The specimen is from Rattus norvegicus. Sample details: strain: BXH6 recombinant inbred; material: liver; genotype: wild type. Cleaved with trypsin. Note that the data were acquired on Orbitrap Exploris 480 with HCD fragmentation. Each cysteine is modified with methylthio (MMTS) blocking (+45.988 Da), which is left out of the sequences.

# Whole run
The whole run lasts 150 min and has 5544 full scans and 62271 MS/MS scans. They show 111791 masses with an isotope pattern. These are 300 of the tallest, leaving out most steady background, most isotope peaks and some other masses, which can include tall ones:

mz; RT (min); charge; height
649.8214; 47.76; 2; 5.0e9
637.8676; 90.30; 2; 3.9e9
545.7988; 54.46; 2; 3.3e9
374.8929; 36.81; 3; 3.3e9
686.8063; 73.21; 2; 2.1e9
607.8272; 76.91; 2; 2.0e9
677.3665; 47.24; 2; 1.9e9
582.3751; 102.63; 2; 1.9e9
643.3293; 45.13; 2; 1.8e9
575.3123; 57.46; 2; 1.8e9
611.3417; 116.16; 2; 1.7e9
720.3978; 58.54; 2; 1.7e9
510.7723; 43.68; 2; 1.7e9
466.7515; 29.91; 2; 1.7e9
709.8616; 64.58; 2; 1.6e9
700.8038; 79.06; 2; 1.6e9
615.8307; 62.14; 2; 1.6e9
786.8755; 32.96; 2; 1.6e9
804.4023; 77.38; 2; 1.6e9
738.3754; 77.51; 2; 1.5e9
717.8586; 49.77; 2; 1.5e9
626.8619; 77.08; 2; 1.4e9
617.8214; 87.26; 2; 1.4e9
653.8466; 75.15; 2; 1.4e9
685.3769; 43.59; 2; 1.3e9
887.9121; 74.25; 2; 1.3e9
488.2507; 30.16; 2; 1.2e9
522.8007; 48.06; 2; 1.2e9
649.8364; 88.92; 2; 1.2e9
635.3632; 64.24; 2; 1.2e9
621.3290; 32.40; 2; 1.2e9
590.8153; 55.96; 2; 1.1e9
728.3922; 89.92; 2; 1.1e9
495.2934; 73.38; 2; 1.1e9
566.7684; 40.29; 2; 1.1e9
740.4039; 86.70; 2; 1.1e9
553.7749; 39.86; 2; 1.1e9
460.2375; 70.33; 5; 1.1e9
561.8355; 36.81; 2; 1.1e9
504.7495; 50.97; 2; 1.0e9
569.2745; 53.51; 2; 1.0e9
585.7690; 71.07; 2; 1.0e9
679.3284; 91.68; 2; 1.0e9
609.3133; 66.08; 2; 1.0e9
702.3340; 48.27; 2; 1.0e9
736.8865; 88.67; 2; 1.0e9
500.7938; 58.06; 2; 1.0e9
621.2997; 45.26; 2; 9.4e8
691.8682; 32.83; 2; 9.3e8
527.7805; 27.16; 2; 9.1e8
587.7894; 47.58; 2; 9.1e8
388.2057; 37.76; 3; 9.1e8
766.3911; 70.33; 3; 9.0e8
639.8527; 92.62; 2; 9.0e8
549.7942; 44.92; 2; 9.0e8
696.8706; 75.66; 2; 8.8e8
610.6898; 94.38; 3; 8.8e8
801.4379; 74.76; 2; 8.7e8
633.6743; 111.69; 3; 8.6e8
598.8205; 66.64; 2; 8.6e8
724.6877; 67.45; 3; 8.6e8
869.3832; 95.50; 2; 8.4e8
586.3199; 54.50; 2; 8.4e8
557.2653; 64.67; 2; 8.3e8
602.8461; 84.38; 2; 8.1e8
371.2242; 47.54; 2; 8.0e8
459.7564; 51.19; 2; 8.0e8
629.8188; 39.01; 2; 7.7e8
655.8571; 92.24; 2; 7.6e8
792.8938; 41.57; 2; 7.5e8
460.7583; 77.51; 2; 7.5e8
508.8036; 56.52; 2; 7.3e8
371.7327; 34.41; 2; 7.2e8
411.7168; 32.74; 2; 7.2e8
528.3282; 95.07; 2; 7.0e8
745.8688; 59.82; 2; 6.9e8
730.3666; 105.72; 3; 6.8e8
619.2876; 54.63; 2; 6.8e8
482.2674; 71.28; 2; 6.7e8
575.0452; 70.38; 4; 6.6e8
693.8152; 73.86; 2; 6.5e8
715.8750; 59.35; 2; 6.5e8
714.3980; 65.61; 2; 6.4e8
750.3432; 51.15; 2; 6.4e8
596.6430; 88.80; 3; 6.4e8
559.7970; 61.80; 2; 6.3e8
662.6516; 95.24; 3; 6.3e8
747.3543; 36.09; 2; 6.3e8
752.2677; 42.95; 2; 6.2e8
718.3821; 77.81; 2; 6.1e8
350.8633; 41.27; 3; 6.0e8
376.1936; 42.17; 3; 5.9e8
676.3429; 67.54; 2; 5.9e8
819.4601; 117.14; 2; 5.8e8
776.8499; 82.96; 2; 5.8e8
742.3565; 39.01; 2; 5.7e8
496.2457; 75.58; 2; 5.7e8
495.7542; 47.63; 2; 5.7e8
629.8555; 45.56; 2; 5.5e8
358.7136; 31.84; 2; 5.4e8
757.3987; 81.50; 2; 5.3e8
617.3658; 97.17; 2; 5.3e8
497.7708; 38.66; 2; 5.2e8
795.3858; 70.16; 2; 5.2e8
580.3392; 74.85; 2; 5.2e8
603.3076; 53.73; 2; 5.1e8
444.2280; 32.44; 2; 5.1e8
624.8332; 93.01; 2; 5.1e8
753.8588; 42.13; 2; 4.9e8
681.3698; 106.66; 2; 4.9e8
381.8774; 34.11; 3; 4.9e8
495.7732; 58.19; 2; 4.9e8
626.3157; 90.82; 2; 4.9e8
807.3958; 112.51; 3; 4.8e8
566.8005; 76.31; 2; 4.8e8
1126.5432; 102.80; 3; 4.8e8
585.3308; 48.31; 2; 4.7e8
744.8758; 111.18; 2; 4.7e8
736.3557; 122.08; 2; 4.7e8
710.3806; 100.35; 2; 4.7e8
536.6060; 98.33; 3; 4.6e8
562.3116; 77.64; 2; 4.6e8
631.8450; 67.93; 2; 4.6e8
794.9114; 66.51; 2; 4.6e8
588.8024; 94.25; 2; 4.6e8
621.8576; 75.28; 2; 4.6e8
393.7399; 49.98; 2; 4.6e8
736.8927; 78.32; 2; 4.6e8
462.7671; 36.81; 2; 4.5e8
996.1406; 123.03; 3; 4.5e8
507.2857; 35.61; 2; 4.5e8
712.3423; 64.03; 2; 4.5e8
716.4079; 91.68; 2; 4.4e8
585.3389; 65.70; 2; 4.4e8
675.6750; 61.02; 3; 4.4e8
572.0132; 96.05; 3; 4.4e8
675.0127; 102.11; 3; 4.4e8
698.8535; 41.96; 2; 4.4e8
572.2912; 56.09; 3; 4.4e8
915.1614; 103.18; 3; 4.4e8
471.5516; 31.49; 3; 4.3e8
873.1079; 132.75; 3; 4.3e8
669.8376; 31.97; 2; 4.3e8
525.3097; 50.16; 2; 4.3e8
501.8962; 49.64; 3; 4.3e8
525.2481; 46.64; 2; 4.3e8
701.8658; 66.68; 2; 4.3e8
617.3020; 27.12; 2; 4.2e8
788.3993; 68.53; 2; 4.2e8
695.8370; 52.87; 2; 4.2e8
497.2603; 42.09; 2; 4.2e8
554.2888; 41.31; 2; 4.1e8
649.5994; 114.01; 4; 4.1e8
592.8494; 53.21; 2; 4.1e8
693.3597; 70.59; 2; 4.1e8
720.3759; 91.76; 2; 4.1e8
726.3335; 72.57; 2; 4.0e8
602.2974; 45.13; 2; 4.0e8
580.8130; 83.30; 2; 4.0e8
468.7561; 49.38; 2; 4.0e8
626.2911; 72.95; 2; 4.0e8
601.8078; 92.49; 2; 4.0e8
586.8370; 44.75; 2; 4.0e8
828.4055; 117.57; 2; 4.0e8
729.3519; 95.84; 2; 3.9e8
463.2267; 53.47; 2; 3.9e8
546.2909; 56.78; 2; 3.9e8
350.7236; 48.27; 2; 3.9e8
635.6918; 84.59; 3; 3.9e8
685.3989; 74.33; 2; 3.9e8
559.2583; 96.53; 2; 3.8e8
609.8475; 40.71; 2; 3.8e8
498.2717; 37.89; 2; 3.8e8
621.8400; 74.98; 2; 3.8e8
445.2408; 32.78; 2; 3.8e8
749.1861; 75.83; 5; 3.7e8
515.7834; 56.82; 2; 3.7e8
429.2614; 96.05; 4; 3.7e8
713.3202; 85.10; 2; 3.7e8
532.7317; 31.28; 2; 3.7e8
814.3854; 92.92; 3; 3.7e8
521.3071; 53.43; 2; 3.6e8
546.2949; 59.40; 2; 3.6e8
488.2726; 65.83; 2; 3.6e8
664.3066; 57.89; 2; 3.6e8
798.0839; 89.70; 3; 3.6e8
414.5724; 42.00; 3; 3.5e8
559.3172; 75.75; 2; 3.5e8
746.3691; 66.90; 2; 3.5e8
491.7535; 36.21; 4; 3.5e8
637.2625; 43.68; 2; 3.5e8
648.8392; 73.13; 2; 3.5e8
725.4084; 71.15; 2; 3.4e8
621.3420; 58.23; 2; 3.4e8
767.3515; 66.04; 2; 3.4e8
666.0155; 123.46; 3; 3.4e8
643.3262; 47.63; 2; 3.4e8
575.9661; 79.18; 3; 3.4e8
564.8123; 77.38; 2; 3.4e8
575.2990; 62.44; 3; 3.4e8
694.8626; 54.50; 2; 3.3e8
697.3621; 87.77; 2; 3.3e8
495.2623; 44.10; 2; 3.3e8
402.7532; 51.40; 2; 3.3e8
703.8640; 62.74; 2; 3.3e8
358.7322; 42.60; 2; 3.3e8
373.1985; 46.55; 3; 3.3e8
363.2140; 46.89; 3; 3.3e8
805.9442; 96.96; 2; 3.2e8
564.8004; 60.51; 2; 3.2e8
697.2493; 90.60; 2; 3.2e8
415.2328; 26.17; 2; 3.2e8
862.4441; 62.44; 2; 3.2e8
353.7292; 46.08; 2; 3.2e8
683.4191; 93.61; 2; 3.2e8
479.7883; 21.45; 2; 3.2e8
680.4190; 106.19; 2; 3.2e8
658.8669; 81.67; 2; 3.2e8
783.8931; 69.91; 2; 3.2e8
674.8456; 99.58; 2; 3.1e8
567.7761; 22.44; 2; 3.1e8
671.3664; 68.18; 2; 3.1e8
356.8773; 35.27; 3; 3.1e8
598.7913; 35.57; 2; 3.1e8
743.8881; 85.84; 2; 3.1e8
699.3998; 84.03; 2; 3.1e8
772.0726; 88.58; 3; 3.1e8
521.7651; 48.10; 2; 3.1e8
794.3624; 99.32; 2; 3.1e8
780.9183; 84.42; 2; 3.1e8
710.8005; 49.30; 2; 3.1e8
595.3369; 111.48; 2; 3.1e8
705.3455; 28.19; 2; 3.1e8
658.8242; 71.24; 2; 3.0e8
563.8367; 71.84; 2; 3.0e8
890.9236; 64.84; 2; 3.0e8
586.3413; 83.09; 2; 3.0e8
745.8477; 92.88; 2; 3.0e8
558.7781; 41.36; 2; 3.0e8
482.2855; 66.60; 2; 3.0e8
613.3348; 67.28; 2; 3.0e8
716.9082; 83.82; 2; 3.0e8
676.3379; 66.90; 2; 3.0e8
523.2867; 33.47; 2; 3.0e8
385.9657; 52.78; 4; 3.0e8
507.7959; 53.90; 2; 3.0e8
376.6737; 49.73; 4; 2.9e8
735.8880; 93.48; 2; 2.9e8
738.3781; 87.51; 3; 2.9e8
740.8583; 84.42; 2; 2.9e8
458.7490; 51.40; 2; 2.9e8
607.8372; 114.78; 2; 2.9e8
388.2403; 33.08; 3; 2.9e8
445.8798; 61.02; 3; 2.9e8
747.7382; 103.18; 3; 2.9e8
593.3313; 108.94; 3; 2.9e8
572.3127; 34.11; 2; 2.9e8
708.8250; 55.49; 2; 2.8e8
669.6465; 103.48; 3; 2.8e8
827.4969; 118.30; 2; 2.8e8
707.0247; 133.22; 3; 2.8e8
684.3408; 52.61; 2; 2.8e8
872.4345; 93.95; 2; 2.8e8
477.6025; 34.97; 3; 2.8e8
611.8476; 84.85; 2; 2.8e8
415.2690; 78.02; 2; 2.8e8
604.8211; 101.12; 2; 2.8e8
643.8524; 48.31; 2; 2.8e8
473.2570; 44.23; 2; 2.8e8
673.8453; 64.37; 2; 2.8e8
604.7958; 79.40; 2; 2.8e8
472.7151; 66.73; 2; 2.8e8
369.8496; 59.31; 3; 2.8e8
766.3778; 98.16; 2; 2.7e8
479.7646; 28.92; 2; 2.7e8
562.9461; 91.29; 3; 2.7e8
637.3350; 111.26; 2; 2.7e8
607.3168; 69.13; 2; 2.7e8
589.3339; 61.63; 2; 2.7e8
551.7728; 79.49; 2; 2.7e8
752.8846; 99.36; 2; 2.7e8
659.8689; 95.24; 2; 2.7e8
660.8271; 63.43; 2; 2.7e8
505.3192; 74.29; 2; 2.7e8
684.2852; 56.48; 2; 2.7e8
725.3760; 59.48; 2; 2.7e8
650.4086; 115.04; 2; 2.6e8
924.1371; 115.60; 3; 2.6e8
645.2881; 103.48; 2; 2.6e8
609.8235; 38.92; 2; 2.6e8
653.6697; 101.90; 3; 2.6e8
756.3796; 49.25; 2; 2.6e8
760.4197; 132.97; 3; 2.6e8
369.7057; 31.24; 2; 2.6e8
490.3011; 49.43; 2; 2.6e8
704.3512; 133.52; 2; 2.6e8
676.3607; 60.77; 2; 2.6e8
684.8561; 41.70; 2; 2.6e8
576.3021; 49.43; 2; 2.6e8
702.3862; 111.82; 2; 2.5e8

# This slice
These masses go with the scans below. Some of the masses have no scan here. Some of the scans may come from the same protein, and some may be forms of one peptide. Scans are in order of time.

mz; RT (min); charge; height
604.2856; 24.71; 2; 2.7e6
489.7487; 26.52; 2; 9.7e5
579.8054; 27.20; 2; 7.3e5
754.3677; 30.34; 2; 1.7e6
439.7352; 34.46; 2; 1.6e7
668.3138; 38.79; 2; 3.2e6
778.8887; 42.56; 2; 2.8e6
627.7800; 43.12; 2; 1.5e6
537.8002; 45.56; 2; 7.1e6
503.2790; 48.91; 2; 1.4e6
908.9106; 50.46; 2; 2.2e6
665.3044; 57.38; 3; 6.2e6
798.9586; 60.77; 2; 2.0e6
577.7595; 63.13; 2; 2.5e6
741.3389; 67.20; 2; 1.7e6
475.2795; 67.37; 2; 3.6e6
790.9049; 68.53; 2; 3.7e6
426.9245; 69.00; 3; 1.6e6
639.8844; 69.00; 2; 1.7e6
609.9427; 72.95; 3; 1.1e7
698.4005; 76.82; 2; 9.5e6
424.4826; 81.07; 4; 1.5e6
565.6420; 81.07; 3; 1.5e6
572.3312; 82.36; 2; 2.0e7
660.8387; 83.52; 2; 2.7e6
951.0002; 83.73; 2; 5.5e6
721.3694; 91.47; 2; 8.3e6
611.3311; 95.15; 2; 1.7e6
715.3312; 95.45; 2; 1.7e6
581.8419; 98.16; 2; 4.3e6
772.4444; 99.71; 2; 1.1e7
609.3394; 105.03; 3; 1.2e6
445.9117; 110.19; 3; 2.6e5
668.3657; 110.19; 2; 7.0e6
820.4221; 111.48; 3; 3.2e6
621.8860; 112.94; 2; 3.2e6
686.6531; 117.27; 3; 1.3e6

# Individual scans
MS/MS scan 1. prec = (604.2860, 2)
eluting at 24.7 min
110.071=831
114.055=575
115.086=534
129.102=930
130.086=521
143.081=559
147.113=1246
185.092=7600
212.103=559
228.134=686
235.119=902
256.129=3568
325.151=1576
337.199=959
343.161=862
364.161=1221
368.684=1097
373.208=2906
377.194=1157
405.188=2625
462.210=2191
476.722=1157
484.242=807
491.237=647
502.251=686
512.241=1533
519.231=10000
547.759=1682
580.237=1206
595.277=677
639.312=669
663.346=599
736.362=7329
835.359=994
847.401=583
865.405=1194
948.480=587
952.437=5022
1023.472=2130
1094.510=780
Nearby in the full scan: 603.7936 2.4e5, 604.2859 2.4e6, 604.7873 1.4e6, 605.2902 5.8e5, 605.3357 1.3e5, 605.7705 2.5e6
What it could be:
#1 (+42.01)-AAASEPHEPEK | 0.99
Matched peaks:
ion	m/z
y(1)	147.113
y(3)	373.208
y(4)	502.251
y(5)	639.312
y(6)	736.362
y(6)²⁺	368.684
y(7)	865.405
y(8)	952.437
y(8)²⁺	476.722
y(9)	1023.472
y(9)²⁺	512.241
y(10)	1094.510
y(10)²⁺	547.759
b(1)	114.055
b(2)	185.092
b(3)	256.129
b(4)	343.161
b(8)	835.359
y(1)-H2O	129.102
y(1)-NH3	130.086
y(4)-H2O	484.242
y(7)-H2O	847.401
b(4)-H2O	325.151
a(3)	228.134
precursor-H2O²⁺	595.277
internal-AA-CO	115.086
internal-AA	143.081
internal-PH	235.119
internal-EPH	364.161
imm H	110.071

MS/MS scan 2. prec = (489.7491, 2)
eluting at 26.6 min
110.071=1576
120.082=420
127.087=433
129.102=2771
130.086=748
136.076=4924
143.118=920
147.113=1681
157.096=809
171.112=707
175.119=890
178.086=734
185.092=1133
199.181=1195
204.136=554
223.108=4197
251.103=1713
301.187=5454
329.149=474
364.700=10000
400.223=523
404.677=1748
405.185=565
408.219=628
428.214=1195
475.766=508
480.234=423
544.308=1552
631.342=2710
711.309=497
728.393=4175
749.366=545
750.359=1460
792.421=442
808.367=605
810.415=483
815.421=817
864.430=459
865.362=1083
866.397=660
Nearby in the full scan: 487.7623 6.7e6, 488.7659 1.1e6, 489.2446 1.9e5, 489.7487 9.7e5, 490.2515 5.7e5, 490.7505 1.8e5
What it could be:
#1 YSPSSGVPGK | 0.99
Matched peaks:
ion	m/z
y(1)	147.113
y(2)	204.136
y(3)	301.187
y(6)	544.308
y(7)	631.342
y(8)	728.393
y(8)²⁺	364.700
y(9)	815.421
y(9)²⁺	408.219
b(2)	251.103
y(1)-H2O	129.102
y(1)-NH3	130.086
a(2)	223.108
internal-GV	157.096
internal-SP	185.092
internal-PSSGV	428.214
imm Y	136.076

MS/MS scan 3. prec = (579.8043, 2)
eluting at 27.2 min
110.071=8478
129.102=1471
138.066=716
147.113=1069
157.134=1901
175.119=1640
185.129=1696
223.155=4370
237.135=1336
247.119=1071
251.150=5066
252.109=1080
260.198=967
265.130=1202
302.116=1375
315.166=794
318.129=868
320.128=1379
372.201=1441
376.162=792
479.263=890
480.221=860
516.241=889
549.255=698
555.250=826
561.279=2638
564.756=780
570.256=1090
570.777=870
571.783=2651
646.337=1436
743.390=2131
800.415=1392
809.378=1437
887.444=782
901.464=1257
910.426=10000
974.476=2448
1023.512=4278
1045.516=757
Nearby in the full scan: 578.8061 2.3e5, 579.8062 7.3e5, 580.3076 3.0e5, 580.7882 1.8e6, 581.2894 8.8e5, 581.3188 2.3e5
What it could be:
#1 LASSGPPSEVSK | 0.99
Matched peaks:
ion	m/z
y(1)	147.113
y(6)	646.337
y(7)	743.390
y(7)²⁺	372.201
y(8)	800.415
y(9)	887.444
y(10)	974.476
y(11)	1045.516
b(2)	185.129
y(1)-H2O	129.102
y(6)-NH3²⁺	315.166
a(2)	157.134

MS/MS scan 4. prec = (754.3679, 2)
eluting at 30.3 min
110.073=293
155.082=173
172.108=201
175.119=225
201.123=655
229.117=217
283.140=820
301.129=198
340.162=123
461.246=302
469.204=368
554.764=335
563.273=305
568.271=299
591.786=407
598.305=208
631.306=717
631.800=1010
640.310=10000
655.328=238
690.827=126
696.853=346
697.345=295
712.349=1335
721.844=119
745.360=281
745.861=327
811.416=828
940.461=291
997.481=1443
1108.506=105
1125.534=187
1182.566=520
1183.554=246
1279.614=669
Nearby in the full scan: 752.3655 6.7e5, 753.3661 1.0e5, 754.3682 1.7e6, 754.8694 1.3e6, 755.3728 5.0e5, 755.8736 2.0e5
What it could be:
#1 DLPGQGEVGGHSQAR | 0.99
Matched peaks:
ion	m/z
y(1)	175.119
y(4)	461.246
y(5)	598.305
y(6)	655.328
y(7)	712.349
y(8)	811.416
y(9)	940.461
y(10)	997.481
y(11)	1125.534
y(11)²⁺	563.273
y(12)	1182.566
y(12)²⁺	591.786
y(13)	1279.614
y(13)²⁺	640.310
y(14)²⁺	696.853
b(2)	229.117
b(6)	568.271
y(11)-NH3	1108.506
y(11)-NH3²⁺	554.764
y(13)-H2O²⁺	631.306
a(2)	201.123
precursor-H2O²⁺	745.360
internal-PG	155.082
internal-PGQ	283.140
internal-PGQG	340.162
internal-PGQGE	469.204
imm H	110.073
precursor-H2O²⁺+i	745.861

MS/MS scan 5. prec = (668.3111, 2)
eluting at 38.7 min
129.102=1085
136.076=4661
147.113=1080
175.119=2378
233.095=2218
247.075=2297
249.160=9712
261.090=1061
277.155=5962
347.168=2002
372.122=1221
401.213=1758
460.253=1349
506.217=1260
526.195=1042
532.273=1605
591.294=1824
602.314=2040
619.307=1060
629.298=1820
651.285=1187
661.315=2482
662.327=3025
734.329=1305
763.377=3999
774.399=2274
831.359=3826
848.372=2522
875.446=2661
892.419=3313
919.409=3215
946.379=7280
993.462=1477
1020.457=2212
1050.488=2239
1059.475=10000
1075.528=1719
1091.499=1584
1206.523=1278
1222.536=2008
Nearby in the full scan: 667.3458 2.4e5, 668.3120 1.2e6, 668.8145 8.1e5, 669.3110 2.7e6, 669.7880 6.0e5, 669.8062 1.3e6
What it could be:
#1 EMEATIEGEAQK | 0.99
Matched peaks:
ion	m/z
y(1)	147.113
y(5)	532.273
y(6)	661.315
y(7)	774.399
y(8)	875.446
y(10)	1075.528
b(2)	261.090
y(1)-H2O	129.102
b(3)-H2O	372.122
a(2)	233.095
Probable second peptide in the scan: EGTGTETAMIGDR, charge 2, m/z 669.31; its peaks: y(1) 175.119, y(3) 347.168, y(4) 460.253, y(5) 591.294, y(6) 662.327, y(7) 763.377, y(8) 892.419, y(9) 993.462, y(10) 1050.488

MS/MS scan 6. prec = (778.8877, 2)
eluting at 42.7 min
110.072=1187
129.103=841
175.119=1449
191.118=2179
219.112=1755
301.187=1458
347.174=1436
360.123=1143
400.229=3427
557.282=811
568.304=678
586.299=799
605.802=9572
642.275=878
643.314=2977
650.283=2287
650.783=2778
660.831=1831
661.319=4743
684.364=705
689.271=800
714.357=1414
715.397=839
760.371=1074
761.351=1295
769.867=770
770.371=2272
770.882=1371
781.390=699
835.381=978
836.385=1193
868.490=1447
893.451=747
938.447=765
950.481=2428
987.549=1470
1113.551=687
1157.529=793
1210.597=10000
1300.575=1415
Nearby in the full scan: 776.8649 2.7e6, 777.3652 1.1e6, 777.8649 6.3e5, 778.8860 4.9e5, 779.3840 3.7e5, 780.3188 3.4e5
What it could be:
#1 AFQPYGLHGGEPGAR | 0.99
Matched peaks:
ion	m/z
y(1)	175.119
y(4)	400.229
y(6)	586.299
y(7)	643.314
y(9)	893.451
y(10)	950.481
y(11)	1113.551
y(11)²⁺	557.282
y(12)	1210.597
y(12)²⁺	605.802
b(2)	219.112
b(3)	347.174
b(11)	1157.529
y(13)-H2O²⁺	660.831
y(13)-NH3²⁺	661.319
b(7)-NH3	760.371
a(2)	191.118
precursor-H2O²⁺	769.867
precursor-NH3²⁺	770.371
imm H	110.072

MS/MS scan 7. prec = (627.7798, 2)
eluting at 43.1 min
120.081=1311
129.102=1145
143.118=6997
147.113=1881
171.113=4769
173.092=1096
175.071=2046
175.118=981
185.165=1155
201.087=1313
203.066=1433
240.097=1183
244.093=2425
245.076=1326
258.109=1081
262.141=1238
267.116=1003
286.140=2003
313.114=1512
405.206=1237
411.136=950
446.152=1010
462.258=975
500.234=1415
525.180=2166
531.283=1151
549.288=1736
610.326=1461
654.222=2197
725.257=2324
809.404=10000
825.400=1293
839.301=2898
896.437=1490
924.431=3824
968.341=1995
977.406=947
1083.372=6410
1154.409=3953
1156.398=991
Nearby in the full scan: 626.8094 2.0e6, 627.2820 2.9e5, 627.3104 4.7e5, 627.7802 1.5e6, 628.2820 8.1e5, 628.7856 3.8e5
What it could be:
#1 DSQDPYSSLDK | 0.99
Matched peaks:
ion	m/z
y(1)	147.113
y(2)	262.141
y(4)	462.258
y(5)	549.288
y(7)	809.404
y(7)²⁺	405.206
y(8)	924.431
b(2)	203.066
b(4)	446.152
y(1)-H2O	129.102
y(5)-H2O	531.283
b(3)-H2O	313.114
a(2)	175.071

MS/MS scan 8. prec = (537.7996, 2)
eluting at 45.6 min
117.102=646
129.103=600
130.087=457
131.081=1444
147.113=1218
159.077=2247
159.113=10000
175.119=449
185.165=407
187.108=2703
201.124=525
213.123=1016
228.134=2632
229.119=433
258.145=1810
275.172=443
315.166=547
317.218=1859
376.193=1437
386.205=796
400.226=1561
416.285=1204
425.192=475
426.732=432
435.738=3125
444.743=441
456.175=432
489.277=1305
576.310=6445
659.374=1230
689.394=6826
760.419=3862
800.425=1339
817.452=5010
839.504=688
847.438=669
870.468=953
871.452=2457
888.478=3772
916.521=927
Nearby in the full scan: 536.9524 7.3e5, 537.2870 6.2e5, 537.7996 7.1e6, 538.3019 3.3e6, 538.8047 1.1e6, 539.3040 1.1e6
What it could be:
#1 SAVQLSLSNR | 0.99
Matched peaks:
ion	m/z
y(1)	175.119
y(3)	376.193
y(4)	489.277
y(5)	576.310
y(6)	689.394
y(7)	817.452
y(8)	916.521
b(2)	159.077
b(3)	258.145
b(4)	386.205
y(7)-NH3	800.425
y(7)-H2O²⁺	400.226
a(2)	131.081
internal-LS	201.124
internal-VQ	228.134
internal-LSN	315.166

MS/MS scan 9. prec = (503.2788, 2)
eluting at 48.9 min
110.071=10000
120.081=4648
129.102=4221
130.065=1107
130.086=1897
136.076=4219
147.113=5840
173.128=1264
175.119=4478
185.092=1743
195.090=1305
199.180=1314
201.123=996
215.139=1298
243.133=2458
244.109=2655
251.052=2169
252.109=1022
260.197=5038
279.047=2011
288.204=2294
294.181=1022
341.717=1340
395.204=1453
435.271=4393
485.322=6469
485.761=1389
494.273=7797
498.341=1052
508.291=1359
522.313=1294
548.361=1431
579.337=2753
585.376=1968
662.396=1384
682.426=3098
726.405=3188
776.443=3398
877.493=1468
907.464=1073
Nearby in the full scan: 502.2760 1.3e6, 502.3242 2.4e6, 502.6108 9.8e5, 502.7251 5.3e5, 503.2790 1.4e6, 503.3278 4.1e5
What it could be:
#1 QTNNIFLR | 0.99
Matched peaks:
ion	m/z
y(1)	175.119
y(2)	288.204
y(3)	435.271
y(4)	548.361
y(5)	662.396
y(6)	776.443
y(7)	877.493
precursor-H2O²⁺	494.273
imm F	120.081

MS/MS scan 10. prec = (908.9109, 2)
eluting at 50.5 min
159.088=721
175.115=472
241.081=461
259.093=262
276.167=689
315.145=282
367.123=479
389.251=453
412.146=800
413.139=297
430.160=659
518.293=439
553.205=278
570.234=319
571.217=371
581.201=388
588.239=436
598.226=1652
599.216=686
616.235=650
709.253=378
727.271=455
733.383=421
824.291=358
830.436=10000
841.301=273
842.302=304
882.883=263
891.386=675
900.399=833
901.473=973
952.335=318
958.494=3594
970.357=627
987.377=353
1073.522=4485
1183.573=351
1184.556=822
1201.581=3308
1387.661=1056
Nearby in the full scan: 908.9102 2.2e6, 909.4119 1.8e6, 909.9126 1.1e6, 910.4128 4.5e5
What it could be:
#1 EEGNWQDGAPSQEITR | 0.99
Matched peaks:
ion	m/z
y(2)	276.167
y(3)	389.251
y(4)	518.293
y(6)	733.383
y(7)	830.436
y(8)	901.473
y(9)	958.494
y(10)	1073.522
y(11)	1201.581
y(12)	1387.661
b(2)	259.093
b(4)	430.160
b(5)	616.235
b(9)	987.377
y(11)-H2O	1183.573
y(11)-NH3	1184.556
b(2)-H2O	241.081
b(4)-H2O	412.146
b(5)-H2O	598.226
b(6)-NH3	727.271
b(7)-NH3	842.302
b(9)-NH3	970.357
a(5)	588.239
precursor-NH3²⁺	900.399
internal-WQ	315.145

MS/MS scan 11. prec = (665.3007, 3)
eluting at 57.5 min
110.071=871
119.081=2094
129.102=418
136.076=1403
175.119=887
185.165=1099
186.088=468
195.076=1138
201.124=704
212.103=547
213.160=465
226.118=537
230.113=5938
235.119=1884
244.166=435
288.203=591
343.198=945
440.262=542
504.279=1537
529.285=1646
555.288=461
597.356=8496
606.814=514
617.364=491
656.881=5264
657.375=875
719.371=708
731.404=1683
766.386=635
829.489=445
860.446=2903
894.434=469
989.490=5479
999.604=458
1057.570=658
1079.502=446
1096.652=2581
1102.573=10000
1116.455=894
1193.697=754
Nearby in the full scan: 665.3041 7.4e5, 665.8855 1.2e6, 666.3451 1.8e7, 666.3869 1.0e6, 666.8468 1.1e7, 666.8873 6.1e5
What it could be:
#1 MGYYETVAGGAGAGPGWHGR | 0.90
Matched peaks:
ion	m/z
y(1)	175.119
y(4)	555.288
y(7)	766.386
y(9)	894.434
y(12)	1079.502
imm H	110.071
imm Y	136.076

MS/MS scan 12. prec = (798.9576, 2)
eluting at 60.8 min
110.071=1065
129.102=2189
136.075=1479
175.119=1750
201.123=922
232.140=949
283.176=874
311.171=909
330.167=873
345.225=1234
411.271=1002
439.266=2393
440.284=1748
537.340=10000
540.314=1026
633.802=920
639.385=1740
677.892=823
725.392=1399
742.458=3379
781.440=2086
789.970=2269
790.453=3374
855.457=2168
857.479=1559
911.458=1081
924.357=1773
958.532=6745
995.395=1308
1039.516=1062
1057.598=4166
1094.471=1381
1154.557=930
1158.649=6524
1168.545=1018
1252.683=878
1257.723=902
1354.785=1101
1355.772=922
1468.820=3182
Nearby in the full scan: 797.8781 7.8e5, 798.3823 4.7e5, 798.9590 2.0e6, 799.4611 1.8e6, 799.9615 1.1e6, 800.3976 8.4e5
What it could be:
#1 KGGPVTVTDANLVLGR | 0.99
Matched peaks:
ion	m/z
y(1)	175.119
y(2)	232.140
y(3)	345.225
y(7)	742.458
y(8)	857.479
y(9)	958.532
y(10)	1057.598
y(11)	1158.649
y(12)	1257.723
y(13)	1354.785
y(13)²⁺	677.892
y(15)	1468.820
b(5)	439.266
b(6)	540.314
b(7)	639.385
b(9)	855.457
b(13)	1252.683
a(5)	411.271
precursor-NH3²⁺	790.453
internal-VT	201.123
internal-GGPV	311.171
internal-NLVL	440.284

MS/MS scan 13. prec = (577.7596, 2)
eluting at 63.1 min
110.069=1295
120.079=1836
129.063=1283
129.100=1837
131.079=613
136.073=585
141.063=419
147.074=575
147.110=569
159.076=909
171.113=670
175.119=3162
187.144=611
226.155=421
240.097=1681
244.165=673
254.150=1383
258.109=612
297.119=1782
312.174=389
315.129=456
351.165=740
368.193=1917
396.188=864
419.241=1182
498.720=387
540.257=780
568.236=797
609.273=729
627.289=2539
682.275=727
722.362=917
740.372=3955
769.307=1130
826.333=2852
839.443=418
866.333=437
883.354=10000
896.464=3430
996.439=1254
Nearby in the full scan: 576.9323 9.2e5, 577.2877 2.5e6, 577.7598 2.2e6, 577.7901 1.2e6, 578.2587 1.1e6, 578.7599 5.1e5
What it could be:
#1 GTLGGSNCPFR | 0.99
Matched peaks:
ion	m/z
y(1)	175.119
y(3)	419.241
y(4)	568.236
y(5)	682.275
y(6)	769.307
y(7)	826.333
y(8)	883.354
y(9)	996.439
y(9)²⁺	498.720
b(2)	159.076
y(8)-NH3	866.333
b(2)-H2O	141.063
b(3)-H2O	254.150
b(5)-H2O	368.193
a(2)	131.079
a(3)	244.165
internal-LG	171.113
imm F	120.079

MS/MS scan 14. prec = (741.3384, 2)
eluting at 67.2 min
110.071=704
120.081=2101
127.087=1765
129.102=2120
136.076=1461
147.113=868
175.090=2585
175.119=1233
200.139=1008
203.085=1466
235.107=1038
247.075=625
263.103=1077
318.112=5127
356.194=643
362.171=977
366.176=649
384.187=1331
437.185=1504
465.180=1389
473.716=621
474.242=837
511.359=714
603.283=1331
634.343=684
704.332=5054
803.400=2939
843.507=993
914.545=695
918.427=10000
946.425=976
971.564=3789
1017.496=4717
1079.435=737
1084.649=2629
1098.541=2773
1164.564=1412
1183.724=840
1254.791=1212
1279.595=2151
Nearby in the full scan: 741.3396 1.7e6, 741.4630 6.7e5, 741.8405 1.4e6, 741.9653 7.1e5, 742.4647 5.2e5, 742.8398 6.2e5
What it could be:
#1 AMDFVDVTENNAR | 0.99
Matched peaks:
ion	m/z
y(1)	175.119
y(4)	474.242
y(5)	603.283
y(6)	704.332
y(7)	803.400
y(8)	918.427
y(9)	1017.496
y(10)	1164.564
y(11)	1279.595
b(2)	203.085
b(3)	318.112
b(4)	465.180
a(2)	175.090
a(4)	437.185
internal-DF-CO	235.107
internal-MD	247.075
internal-DF	263.103
internal-DFV	362.171
imm F	120.081

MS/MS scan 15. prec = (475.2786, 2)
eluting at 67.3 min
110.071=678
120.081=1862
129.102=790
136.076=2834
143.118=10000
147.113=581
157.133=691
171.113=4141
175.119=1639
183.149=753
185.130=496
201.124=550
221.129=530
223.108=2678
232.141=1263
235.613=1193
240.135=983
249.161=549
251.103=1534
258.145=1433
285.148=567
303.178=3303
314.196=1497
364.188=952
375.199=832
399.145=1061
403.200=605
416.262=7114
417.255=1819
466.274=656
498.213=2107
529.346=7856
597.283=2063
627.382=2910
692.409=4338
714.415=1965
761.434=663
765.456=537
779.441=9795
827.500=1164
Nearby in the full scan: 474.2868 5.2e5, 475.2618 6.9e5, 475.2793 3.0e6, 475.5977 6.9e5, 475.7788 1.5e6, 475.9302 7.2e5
What it could be:
#1 GLSYLLAGR | 0.99
Matched peaks:
ion	m/z
y(1)	175.119
y(2)	232.141
y(3)	303.178
y(4)	416.262
y(5)	529.346
y(6)	692.409
y(7)	779.441
b(2)	171.113
b(3)	258.145
y(7)-H2O	761.434
b(3)-H2O	240.135
b(4)-H2O	403.200
a(2)	143.118
precursor-H2O²⁺	466.274
internal-LA-CO	157.133
internal-LA	185.130
internal-LS	201.124
internal-SY-CO	223.108
internal-SY	251.103
internal-LSY	364.188
imm Y	136.076

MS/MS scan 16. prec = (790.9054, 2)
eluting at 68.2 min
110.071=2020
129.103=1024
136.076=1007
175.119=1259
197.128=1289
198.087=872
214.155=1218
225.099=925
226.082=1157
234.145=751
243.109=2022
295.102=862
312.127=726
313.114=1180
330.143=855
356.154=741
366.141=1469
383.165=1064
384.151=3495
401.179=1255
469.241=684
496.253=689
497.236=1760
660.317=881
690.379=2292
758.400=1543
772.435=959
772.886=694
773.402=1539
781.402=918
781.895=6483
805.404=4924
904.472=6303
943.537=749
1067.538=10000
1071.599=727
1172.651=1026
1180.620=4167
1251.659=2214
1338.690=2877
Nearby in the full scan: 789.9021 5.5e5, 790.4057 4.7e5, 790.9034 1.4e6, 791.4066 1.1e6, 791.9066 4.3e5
What it could be:
#1 QNSALYVDSESLVR | 0.99
Matched peaks:
ion	m/z
y(1)	175.119
y(6)	690.379
y(7)	805.404
y(8)	904.472
y(9)	1067.538
y(10)	1180.620
y(11)	1251.659
y(12)	1338.690
b(2)	243.109
b(3)	330.143
b(4)	401.179
b(2)-H2O	225.099
b(2)-NH3	226.082
b(3)-H2O	312.127
b(3)-NH3	313.114
b(4)-H2O	383.165
b(4)-NH3	384.151
b(5)-H2O	496.253
b(5)-NH3	497.236
precursor-H2O²⁺	781.895
imm Y	136.076

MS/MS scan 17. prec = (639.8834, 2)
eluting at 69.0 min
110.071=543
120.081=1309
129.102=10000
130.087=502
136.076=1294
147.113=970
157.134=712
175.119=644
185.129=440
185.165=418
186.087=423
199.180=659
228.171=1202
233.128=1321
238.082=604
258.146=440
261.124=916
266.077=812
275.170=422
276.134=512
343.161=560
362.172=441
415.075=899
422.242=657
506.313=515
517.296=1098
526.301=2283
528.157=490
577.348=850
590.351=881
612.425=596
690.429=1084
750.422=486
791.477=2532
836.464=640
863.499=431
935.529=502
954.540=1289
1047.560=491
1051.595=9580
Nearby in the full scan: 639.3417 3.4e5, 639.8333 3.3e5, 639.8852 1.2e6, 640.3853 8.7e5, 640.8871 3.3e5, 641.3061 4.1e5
What it could be:
#1 VKPYTLALAFR | 0.99
Matched peaks:
ion	m/z
y(1)	175.119
y(4)	506.313
y(5)	577.348
y(6)	690.429
y(7)	791.477
y(8)	954.540
y(9)	1051.595
y(9)²⁺	526.301
y(10)²⁺	590.351
b(2)	228.171
y(9)-H2O²⁺	517.296
internal-LA-CO	157.134
internal-LA	185.129
internal-PY-CO	233.128
internal-PY	261.124
internal-PYT	362.172
imm F	120.081
imm Y	136.076

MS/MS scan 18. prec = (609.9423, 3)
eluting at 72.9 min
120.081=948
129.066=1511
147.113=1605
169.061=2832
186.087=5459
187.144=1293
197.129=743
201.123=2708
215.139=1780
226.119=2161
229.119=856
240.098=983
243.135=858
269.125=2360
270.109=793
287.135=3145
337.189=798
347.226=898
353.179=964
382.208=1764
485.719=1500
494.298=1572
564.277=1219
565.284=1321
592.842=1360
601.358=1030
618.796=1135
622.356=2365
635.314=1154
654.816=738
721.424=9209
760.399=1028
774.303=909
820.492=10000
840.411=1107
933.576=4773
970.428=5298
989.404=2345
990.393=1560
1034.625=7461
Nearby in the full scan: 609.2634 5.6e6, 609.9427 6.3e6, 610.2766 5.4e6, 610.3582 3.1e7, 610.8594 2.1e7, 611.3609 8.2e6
What it could be:
#1 EQICPQIPVDEHDMK | 0.90
Matched peaks:
ion	m/z
y(1)	147.113
y(6)	774.303
y(8)	970.428
y(8)²⁺	485.719
y(11)²⁺	654.816
b(2)-H2O	240.098
b(3)-H2O	353.179
Probable second peptide in the scan: GQTLVVQFTVK, charge 2, m/z 610.36; its peaks: b(2) 186.087, b(3) 287.135, y(3) 347.226, y(4) 494.298, y(5) 622.356, y(6) 721.424, y(7) 820.492, y(8) 933.576, y(9) 1034.625

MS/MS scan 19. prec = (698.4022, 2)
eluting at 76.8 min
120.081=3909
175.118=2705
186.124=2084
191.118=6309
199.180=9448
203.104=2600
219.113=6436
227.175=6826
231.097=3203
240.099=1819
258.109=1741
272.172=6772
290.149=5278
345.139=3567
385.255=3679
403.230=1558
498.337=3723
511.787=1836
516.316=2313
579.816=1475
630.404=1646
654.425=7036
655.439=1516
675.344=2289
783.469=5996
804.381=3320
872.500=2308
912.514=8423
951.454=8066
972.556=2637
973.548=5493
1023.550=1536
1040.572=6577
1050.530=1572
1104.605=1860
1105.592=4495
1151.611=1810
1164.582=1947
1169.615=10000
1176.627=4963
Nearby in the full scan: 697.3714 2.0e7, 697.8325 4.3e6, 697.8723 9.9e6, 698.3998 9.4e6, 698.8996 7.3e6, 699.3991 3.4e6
What it could be:
#1 ILEQEEGVLLPR | 0.99
Matched peaks:
ion	m/z
y(1)	175.118
y(2)	272.172
y(3)	385.255
y(4)	498.337
y(6)	654.425
y(7)	783.469
y(8)	912.514
y(9)	1040.572
y(10)	1169.615
b(2)	227.175
y(9)-NH3	1023.550
y(9)-H2O²⁺	511.787
y(10)-H2O	1151.611
a(2)	199.180
internal-EQ-H2O	240.099
internal-EQ	258.109
Probable second peptide in the scan: TENVFEDLTGNR, charge 2, m/z 697.83; its peaks: b(2) 231.097, b(3) 345.139, y(6) 675.344, y(7) 804.381, y(8) 951.454

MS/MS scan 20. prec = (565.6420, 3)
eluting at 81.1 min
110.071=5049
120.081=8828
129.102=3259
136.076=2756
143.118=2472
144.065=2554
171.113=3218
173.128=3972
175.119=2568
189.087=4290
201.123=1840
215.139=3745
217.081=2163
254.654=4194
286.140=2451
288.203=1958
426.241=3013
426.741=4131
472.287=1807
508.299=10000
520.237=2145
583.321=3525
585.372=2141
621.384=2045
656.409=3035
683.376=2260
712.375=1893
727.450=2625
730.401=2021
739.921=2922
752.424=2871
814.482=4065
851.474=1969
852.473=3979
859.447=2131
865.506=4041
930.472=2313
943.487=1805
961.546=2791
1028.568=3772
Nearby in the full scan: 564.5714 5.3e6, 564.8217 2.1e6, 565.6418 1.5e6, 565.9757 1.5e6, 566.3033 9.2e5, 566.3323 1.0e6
What it could be:
#1 DTLSIHYLMLPHVR | 0.99
Matched peaks:
ion	m/z
y(1)	175.119
y(4)	508.299
y(4)²⁺	254.654
y(5)	621.384
y(6)	752.424
y(7)	865.506
y(8)	1028.568
y(9)²⁺	583.321
y(11)²⁺	683.376
y(12)²⁺	739.921
b(2)	217.081
b(8)	943.487
a(2)	189.087
internal-LS-CO	173.128
internal-LS	201.123
internal-TL	215.139
imm H	110.071
imm Y	136.076
Probable second peptide in the scan: VAFSAALSLPR, charge 2, m/z 566.33; its peaks: b(2) 171.113, y(4) 472.287, y(5) 585.372, y(6) 656.409, y(7) 727.450, y(8) 814.482, y(9) 961.546

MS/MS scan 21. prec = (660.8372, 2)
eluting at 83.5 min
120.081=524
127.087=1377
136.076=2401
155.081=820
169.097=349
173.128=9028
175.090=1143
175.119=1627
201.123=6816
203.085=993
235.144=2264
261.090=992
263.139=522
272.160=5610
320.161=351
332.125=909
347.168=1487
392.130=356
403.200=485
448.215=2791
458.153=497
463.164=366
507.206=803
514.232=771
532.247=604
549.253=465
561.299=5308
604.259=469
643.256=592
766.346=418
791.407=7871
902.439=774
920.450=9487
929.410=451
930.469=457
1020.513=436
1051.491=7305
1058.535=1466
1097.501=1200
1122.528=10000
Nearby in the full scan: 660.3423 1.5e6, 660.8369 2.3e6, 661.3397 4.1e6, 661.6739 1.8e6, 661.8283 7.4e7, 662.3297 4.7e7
What it could be:
#1 YVGAAAMYFISK | 0.90
Matched peaks:
ion	m/z
y(8)	930.469
y(10)	1058.535
b(2)	263.139
b(3)	320.161
a(2)	235.144
imm F	120.081
imm Y	136.076

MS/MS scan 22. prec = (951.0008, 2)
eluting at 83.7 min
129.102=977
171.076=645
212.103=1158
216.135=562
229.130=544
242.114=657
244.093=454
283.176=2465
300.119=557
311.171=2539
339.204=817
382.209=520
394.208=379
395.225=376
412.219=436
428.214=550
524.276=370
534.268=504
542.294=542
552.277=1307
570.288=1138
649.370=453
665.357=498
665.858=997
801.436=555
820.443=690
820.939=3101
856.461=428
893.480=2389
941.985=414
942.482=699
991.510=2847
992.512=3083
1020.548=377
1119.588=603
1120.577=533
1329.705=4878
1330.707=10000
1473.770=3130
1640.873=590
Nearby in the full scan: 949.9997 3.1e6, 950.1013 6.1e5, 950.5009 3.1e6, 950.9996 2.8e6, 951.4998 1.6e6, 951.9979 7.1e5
What it could be:
#1 DPSKPEQVEAQALSVFR | 0.90
Matched peaks:
ion	m/z
y(9)	1020.548
y(13)	1473.770
y(14)²⁺	801.436
y(16)²⁺	893.480
b(3)	300.119
b(4)	428.214
precursor-H2O²⁺	941.985
precursor-NH3²⁺	942.482

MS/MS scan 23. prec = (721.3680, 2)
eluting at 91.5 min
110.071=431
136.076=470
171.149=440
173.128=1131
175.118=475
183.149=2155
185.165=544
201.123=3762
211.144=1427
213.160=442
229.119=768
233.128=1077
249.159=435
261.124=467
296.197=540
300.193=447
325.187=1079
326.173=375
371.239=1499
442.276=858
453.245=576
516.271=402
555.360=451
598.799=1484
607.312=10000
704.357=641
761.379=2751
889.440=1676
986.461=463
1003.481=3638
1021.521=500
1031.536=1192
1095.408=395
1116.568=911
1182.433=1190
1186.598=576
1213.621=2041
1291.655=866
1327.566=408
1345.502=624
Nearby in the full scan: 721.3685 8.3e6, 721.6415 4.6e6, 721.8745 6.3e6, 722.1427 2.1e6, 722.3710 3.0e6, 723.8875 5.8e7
What it could be:
#1 DIPLNQGCLAPVR | 0.99
Matched peaks:
ion	m/z
y(1)	175.118
y(3)	371.239
y(4)	442.276
y(5)	555.360
y(6)	704.357
y(7)	761.379
y(8)	889.440
y(9)	1003.481
y(10)	1116.568
y(11)	1213.621
y(11)²⁺	607.312
b(2)	229.119
b(3)	326.173
y(9)-NH3	986.461
y(11)-NH3²⁺	598.799
a(2)	201.123
internal-IP-CO	183.149
internal-IP	211.144
internal-PLN	325.187
internal-PLNQ	453.245

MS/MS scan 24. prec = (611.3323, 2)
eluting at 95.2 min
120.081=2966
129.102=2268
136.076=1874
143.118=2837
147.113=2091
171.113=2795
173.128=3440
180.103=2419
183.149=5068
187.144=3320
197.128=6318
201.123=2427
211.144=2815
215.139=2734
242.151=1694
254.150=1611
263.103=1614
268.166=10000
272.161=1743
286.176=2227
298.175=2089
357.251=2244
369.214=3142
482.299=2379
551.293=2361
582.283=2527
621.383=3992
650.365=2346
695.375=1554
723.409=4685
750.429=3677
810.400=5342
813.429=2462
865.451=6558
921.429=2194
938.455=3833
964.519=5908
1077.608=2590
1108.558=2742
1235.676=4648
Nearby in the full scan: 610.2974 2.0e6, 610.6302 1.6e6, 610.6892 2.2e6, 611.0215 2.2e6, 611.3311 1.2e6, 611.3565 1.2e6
What it could be:
#1 LGLQDLFNSSK | 0.99
Matched peaks:
ion	m/z
y(1)	147.113
y(5)	582.283
y(6)	695.375
y(7)	810.400
y(8)	938.455
y(10)	1108.558
b(2)	171.113
y(1)-H2O	129.102
y(8)-NH3	921.429
a(2)	143.118
imm F	120.081

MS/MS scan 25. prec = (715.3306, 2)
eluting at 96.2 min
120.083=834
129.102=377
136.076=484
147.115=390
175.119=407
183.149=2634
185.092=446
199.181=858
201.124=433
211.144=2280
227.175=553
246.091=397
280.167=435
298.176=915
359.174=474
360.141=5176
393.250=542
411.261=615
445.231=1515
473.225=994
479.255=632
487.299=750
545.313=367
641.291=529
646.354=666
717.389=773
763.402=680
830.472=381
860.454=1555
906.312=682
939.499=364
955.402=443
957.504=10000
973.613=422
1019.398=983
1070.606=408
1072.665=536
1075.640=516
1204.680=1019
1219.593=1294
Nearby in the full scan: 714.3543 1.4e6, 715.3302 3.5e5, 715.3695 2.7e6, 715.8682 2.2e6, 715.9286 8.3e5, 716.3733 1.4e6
What it could be:
#1 SPLIIFSDCNM(+15.99)K | 0.90
Matched peaks:
ion	m/z
y(1)	147.115
y(7)	906.312
y(8)	1019.398
b(2)	185.092
b(3)	298.176
b(4)	411.261
y(1)-H2O	129.102
y(8)-CH4SO	955.402
b(3)-H2O	280.167
b(4)-H2O	393.250
imm F	120.083

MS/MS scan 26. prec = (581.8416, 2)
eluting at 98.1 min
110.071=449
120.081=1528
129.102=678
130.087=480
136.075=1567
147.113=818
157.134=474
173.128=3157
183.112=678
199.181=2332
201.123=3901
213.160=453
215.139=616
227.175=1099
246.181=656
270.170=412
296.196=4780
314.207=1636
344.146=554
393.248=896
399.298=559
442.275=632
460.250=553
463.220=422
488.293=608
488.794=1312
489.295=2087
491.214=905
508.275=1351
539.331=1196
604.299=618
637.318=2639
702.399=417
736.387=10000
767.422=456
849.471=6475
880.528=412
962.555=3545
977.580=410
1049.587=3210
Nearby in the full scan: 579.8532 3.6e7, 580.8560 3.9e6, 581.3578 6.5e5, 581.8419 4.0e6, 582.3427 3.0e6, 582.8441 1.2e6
What it could be:
#1 LSLIVEDFVK | 0.99
Matched peaks:
ion	m/z
y(1)	147.113
y(2)	246.181
y(3)	393.248
y(4)	508.275
y(5)	637.318
y(6)	736.387
y(7)	849.471
y(8)	962.555
y(9)	1049.587
b(2)	201.123
b(3)	314.207
y(1)-H2O	129.102
y(1)-NH3	130.087
b(2)-H2O	183.112
b(3)-H2O	296.196
a(2)	173.128
internal-LI-CO	199.181
internal-IV	213.160
internal-LI	227.175
internal-VED	344.146
internal-VEDF	491.214
imm F	120.081

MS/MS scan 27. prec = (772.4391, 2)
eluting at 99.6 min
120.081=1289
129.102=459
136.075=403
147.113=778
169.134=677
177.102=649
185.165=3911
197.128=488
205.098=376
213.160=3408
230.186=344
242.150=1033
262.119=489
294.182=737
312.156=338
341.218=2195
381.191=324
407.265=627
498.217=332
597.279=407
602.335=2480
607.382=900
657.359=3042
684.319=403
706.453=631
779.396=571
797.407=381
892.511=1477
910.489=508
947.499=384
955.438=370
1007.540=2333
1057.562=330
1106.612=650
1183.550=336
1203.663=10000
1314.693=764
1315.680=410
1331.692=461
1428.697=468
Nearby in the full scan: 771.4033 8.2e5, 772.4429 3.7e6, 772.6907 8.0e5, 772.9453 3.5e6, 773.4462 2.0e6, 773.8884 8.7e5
What it could be:
#1 VLQPVDGEVSILFK | 0.99
Matched peaks:
ion	m/z
y(1)	147.113
y(2)	294.182
y(3)	407.265
y(5)	607.382
y(6)	706.453
y(8)	892.511
y(9)	1007.540
y(10)	1106.612
y(11)	1203.663
y(11)²⁺	602.335
b(2)	213.160
b(3)	341.218
y(1)-H2O	129.102
y(12)-NH3	1314.693
y(12)-H2O²⁺	657.359
a(2)	185.165
internal-PV-CO	169.134
internal-PV	197.128
internal-LQ	242.150
internal-PVD	312.156
internal-PVDGE	498.217
imm F	120.081

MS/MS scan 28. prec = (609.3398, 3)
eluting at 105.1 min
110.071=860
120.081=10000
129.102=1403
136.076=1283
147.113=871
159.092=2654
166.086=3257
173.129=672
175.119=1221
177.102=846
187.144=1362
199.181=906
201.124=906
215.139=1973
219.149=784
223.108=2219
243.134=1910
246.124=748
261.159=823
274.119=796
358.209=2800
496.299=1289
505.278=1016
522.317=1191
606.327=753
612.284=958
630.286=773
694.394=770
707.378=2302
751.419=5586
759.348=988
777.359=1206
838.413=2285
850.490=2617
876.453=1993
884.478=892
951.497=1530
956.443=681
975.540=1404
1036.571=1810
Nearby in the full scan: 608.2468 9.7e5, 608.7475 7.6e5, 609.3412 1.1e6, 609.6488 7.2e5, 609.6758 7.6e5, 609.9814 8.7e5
What it could be:
#1 LTDSLFLWVGATPHLR | 0.90
Matched peaks:
ion	m/z
y(1)	175.119
y(4)	522.317
y(6)	694.394
y(7)	751.419
y(8)	850.490
y(9)	1036.571
b(2)	215.139
a(2)	187.144
internal-SL-CO	173.129
internal-SL	201.124
internal-LF	261.159
imm H	110.071
imm F	120.081
imm W	159.092

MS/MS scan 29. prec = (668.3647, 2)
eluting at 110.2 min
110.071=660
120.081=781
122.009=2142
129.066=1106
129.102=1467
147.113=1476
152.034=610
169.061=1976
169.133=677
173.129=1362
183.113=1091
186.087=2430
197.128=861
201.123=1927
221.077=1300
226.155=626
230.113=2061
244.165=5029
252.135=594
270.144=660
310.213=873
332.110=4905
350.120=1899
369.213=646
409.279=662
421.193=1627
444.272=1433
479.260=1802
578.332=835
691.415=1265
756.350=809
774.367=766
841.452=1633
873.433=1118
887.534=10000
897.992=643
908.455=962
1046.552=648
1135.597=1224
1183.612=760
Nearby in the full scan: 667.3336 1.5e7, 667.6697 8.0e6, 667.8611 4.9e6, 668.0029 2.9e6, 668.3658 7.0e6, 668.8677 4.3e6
What it could be:
#1 LSCVPVLVFANK | 0.99
Matched peaks:
ion	m/z
y(1)	147.113
y(4)	479.260
y(5)	578.332
y(6)	691.415
y(8)	887.534
y(8)²⁺	444.272
y(10)	1135.597
b(2)	201.123
b(3)	350.120
y(1)-H2O	129.102
b(2)-H2O	183.113
b(3)-H2O	332.110
a(2)	173.129
internal-VP-CO	169.133
internal-AN	186.087
internal-VP	197.128
internal-PVL	310.213
internal-VPVL	409.279
imm F	120.081

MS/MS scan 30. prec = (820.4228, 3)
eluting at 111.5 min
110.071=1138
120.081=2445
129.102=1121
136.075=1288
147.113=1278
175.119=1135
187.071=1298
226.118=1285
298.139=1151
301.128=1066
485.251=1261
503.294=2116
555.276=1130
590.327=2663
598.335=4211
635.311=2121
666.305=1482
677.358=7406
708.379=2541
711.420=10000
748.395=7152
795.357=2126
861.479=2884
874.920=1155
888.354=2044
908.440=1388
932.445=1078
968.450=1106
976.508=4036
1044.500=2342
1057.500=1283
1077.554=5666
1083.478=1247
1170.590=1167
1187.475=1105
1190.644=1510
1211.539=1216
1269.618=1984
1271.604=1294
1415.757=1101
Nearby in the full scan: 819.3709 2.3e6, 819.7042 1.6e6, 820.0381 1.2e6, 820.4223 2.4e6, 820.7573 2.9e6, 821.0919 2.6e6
What it could be:
#1 YHALLIPSCPGALTDLASSGSLAR | 0.99
Matched peaks:
ion	m/z
y(1)	175.119
y(5)	503.294
y(6)	590.327
y(7)	677.358
y(8)	748.395
y(9)	861.479
y(10)	976.508
y(11)	1077.554
y(12)	1190.644
y(15)	1415.757
y(15)²⁺	708.379
y(18)²⁺	874.920
b(2)	301.128
b(4)	485.251
b(5)	598.335
b(6)	711.420
b(9)	1044.500
b(12)	1269.618
b(12)²⁺	635.311
internal-PGA	226.118
internal-PGALTD	555.276
imm H	110.071
imm Y	136.075

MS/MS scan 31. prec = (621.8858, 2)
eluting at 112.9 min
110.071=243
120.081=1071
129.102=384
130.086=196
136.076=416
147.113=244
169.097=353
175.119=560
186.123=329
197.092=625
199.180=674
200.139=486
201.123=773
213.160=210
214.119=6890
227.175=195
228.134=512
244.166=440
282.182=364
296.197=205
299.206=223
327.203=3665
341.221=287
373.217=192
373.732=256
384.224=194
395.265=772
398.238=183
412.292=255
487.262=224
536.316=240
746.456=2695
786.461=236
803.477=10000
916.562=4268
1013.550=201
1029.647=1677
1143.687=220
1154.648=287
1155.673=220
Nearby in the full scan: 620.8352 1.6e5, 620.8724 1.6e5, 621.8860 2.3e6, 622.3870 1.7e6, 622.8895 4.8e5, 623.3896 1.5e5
What it could be:
#1 VNLIGPLTLFR | 0.99
Matched peaks:
ion	m/z
y(1)	175.119
y(4)	536.316
y(6)	746.456
y(6)²⁺	373.732
y(7)	803.477
y(8)	916.562
y(9)	1029.647
y(10)	1143.687
b(2)	214.119
b(3)	327.203
b(2)-NH3	197.092
a(2)	186.123
a(3)	299.206
internal-LI-CO	199.180
internal-NL-CO	200.139
internal-LI	227.175
internal-NL	228.134
internal-NLI	341.221
internal-NLIG	398.238
imm F	120.081

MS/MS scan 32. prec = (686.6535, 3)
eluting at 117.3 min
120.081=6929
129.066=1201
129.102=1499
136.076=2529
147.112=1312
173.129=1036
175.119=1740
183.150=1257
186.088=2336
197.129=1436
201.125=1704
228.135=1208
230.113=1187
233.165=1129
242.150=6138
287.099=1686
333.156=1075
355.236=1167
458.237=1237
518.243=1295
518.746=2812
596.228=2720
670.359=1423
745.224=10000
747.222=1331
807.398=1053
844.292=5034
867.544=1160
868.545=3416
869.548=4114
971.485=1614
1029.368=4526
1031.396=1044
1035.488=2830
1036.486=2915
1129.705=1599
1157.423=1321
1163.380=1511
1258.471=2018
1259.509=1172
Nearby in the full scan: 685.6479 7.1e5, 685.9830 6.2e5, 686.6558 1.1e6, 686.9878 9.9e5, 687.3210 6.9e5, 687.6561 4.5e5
What it could be:
#1 GALLANFLTQGQVCCNGTR | 0.99
Matched peaks:
ion	m/z
y(1)	175.119
y(5)	596.228
y(6)	745.224
y(7)	844.292
y(9)	1029.368
y(10)	1157.423
y(11)	1258.471
b(2)	129.066
b(3)	242.150
b(4)	355.236
b(7)-NH3	670.359
internal-AN	186.088
internal-QV	228.135
internal-TQ	230.113
internal-ANF	333.156
imm F	120.081

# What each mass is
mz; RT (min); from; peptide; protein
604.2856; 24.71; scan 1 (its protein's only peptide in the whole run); (+42.01)-AAASEPHEPEK; Cox20 (rests on one peptide)
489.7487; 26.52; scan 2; YSPSSGVPGK; Ttc39b
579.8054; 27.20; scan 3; LASSGPPSEVSK; Tnks1bp1
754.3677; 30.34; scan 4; DLPGQGEVGGHSQAR; Tnks1bp1
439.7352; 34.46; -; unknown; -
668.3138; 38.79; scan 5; EMEATIEGEAQK; Cobll1
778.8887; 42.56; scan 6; AFQPYGLHGGEPGAR; Oplah
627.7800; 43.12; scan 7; DSQDPYSSLDK; Tnks1bp1
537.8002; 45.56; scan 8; SAVQLSLSNR; Ptges2
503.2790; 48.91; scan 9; QTNNIFLR; Ppp2r5a
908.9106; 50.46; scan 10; EEGNWQDGAPSQEITR; Tnks1bp1
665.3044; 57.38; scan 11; MGYYETVAGGAGAGPGWHGR; Oplah
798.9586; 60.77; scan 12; KGGPVTVTDANLVLGR; Oplah
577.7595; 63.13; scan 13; GTLGGSNCPFR; Hmox2
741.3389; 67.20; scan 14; AMDFVDVTENNAR; Gatd1
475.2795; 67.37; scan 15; GLSYLLAGR; Pex16
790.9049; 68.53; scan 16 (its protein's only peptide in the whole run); QNSALYVDSESLVR; Aven (rests on one peptide)
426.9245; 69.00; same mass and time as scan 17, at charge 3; VKPYTLALAFR; Mthfs
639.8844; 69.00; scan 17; VKPYTLALAFR; Mthfs
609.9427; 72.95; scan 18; EQICPQIPVDEHDMK; Mthfs
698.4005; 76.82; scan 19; ILEQEEGVLLPR; Oplah
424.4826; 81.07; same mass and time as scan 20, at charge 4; DTLSIHYLMLPHVR; Iars1
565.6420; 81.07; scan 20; DTLSIHYLMLPHVR; Iars1
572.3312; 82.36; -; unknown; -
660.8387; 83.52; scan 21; YVGAAAMYFISK; Ptges2
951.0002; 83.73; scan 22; DPSKPEQVEAQALSVFR; Plin3
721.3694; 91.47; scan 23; DIPLNQGCLAPVR; Oplah
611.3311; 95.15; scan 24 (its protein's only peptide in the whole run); LGLQDLFNSSK; Serpinb1a (rests on one peptide)
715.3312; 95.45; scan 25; SPLIIFSDCNM(+15.99)K; Aldh9a1
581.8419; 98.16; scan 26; LSLIVEDFVK; Gatd1
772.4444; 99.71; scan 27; VLQPVDGEVSILFK; Alcam
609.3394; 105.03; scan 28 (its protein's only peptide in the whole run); LTDSLFLWVGATPHLR; Psmg4 (rests on one peptide)
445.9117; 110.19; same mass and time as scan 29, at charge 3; LSCVPVLVFANK; Arl3
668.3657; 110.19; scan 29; LSCVPVLVFANK; Arl3
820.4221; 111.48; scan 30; YHALLIPSCPGALTDLASSGSLAR; Gatd1
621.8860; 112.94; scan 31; VNLIGPLTLFR; Abcb4
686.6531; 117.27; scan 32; GALLANFLTQGQVCCNGTR; Aldh9a1

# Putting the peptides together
- Scans 3, 4, 7 and 10: 4 peptides of Tankyrase 1 binding protein 1 (Tnks1bp1, D3ZF26). These scans cover residues 252-263, 840-850, 1031-1046 and 1215-1229 of its 1705 residues.
- Scans 6, 11, 12, 19 and 23: 5 peptides of 5-oxoprolinase (Oplah, P97608). These scans cover residues 54-65, 385-400, 1046-1058, 1114-1133 and 1200-1214 of its 1288 residues.
- Scans 8 and 21: 2 peptides of Prostaglandin E synthase 2 (Ptges2, D4AE56). These scans cover residues 89-98 and 279-290 of its 392 residues.
- Scans 14, 26 and 30: 3 peptides of Glutamine amidotransferase-like class 1 domain-containing protein 1 (Gatd1, M0R4Z8). These scans cover residues 114-126, 150-173 and 229-238 of its 284 residues.
- Scans 17 and 18: 2 peptides of 5-formyltetrahydrofolate cyclo-ligase (Mthfs, A0ABK0LXC0). These scans cover residues 166-191 of its 271 residues.
- Scans 25 and 32: 2 peptides of 4-trimethylaminobutyraldehyde dehydrogenase (Aldh9a1, Q9JLJ3). These scans cover residues 259-270 and 275-293 of its 494 residues.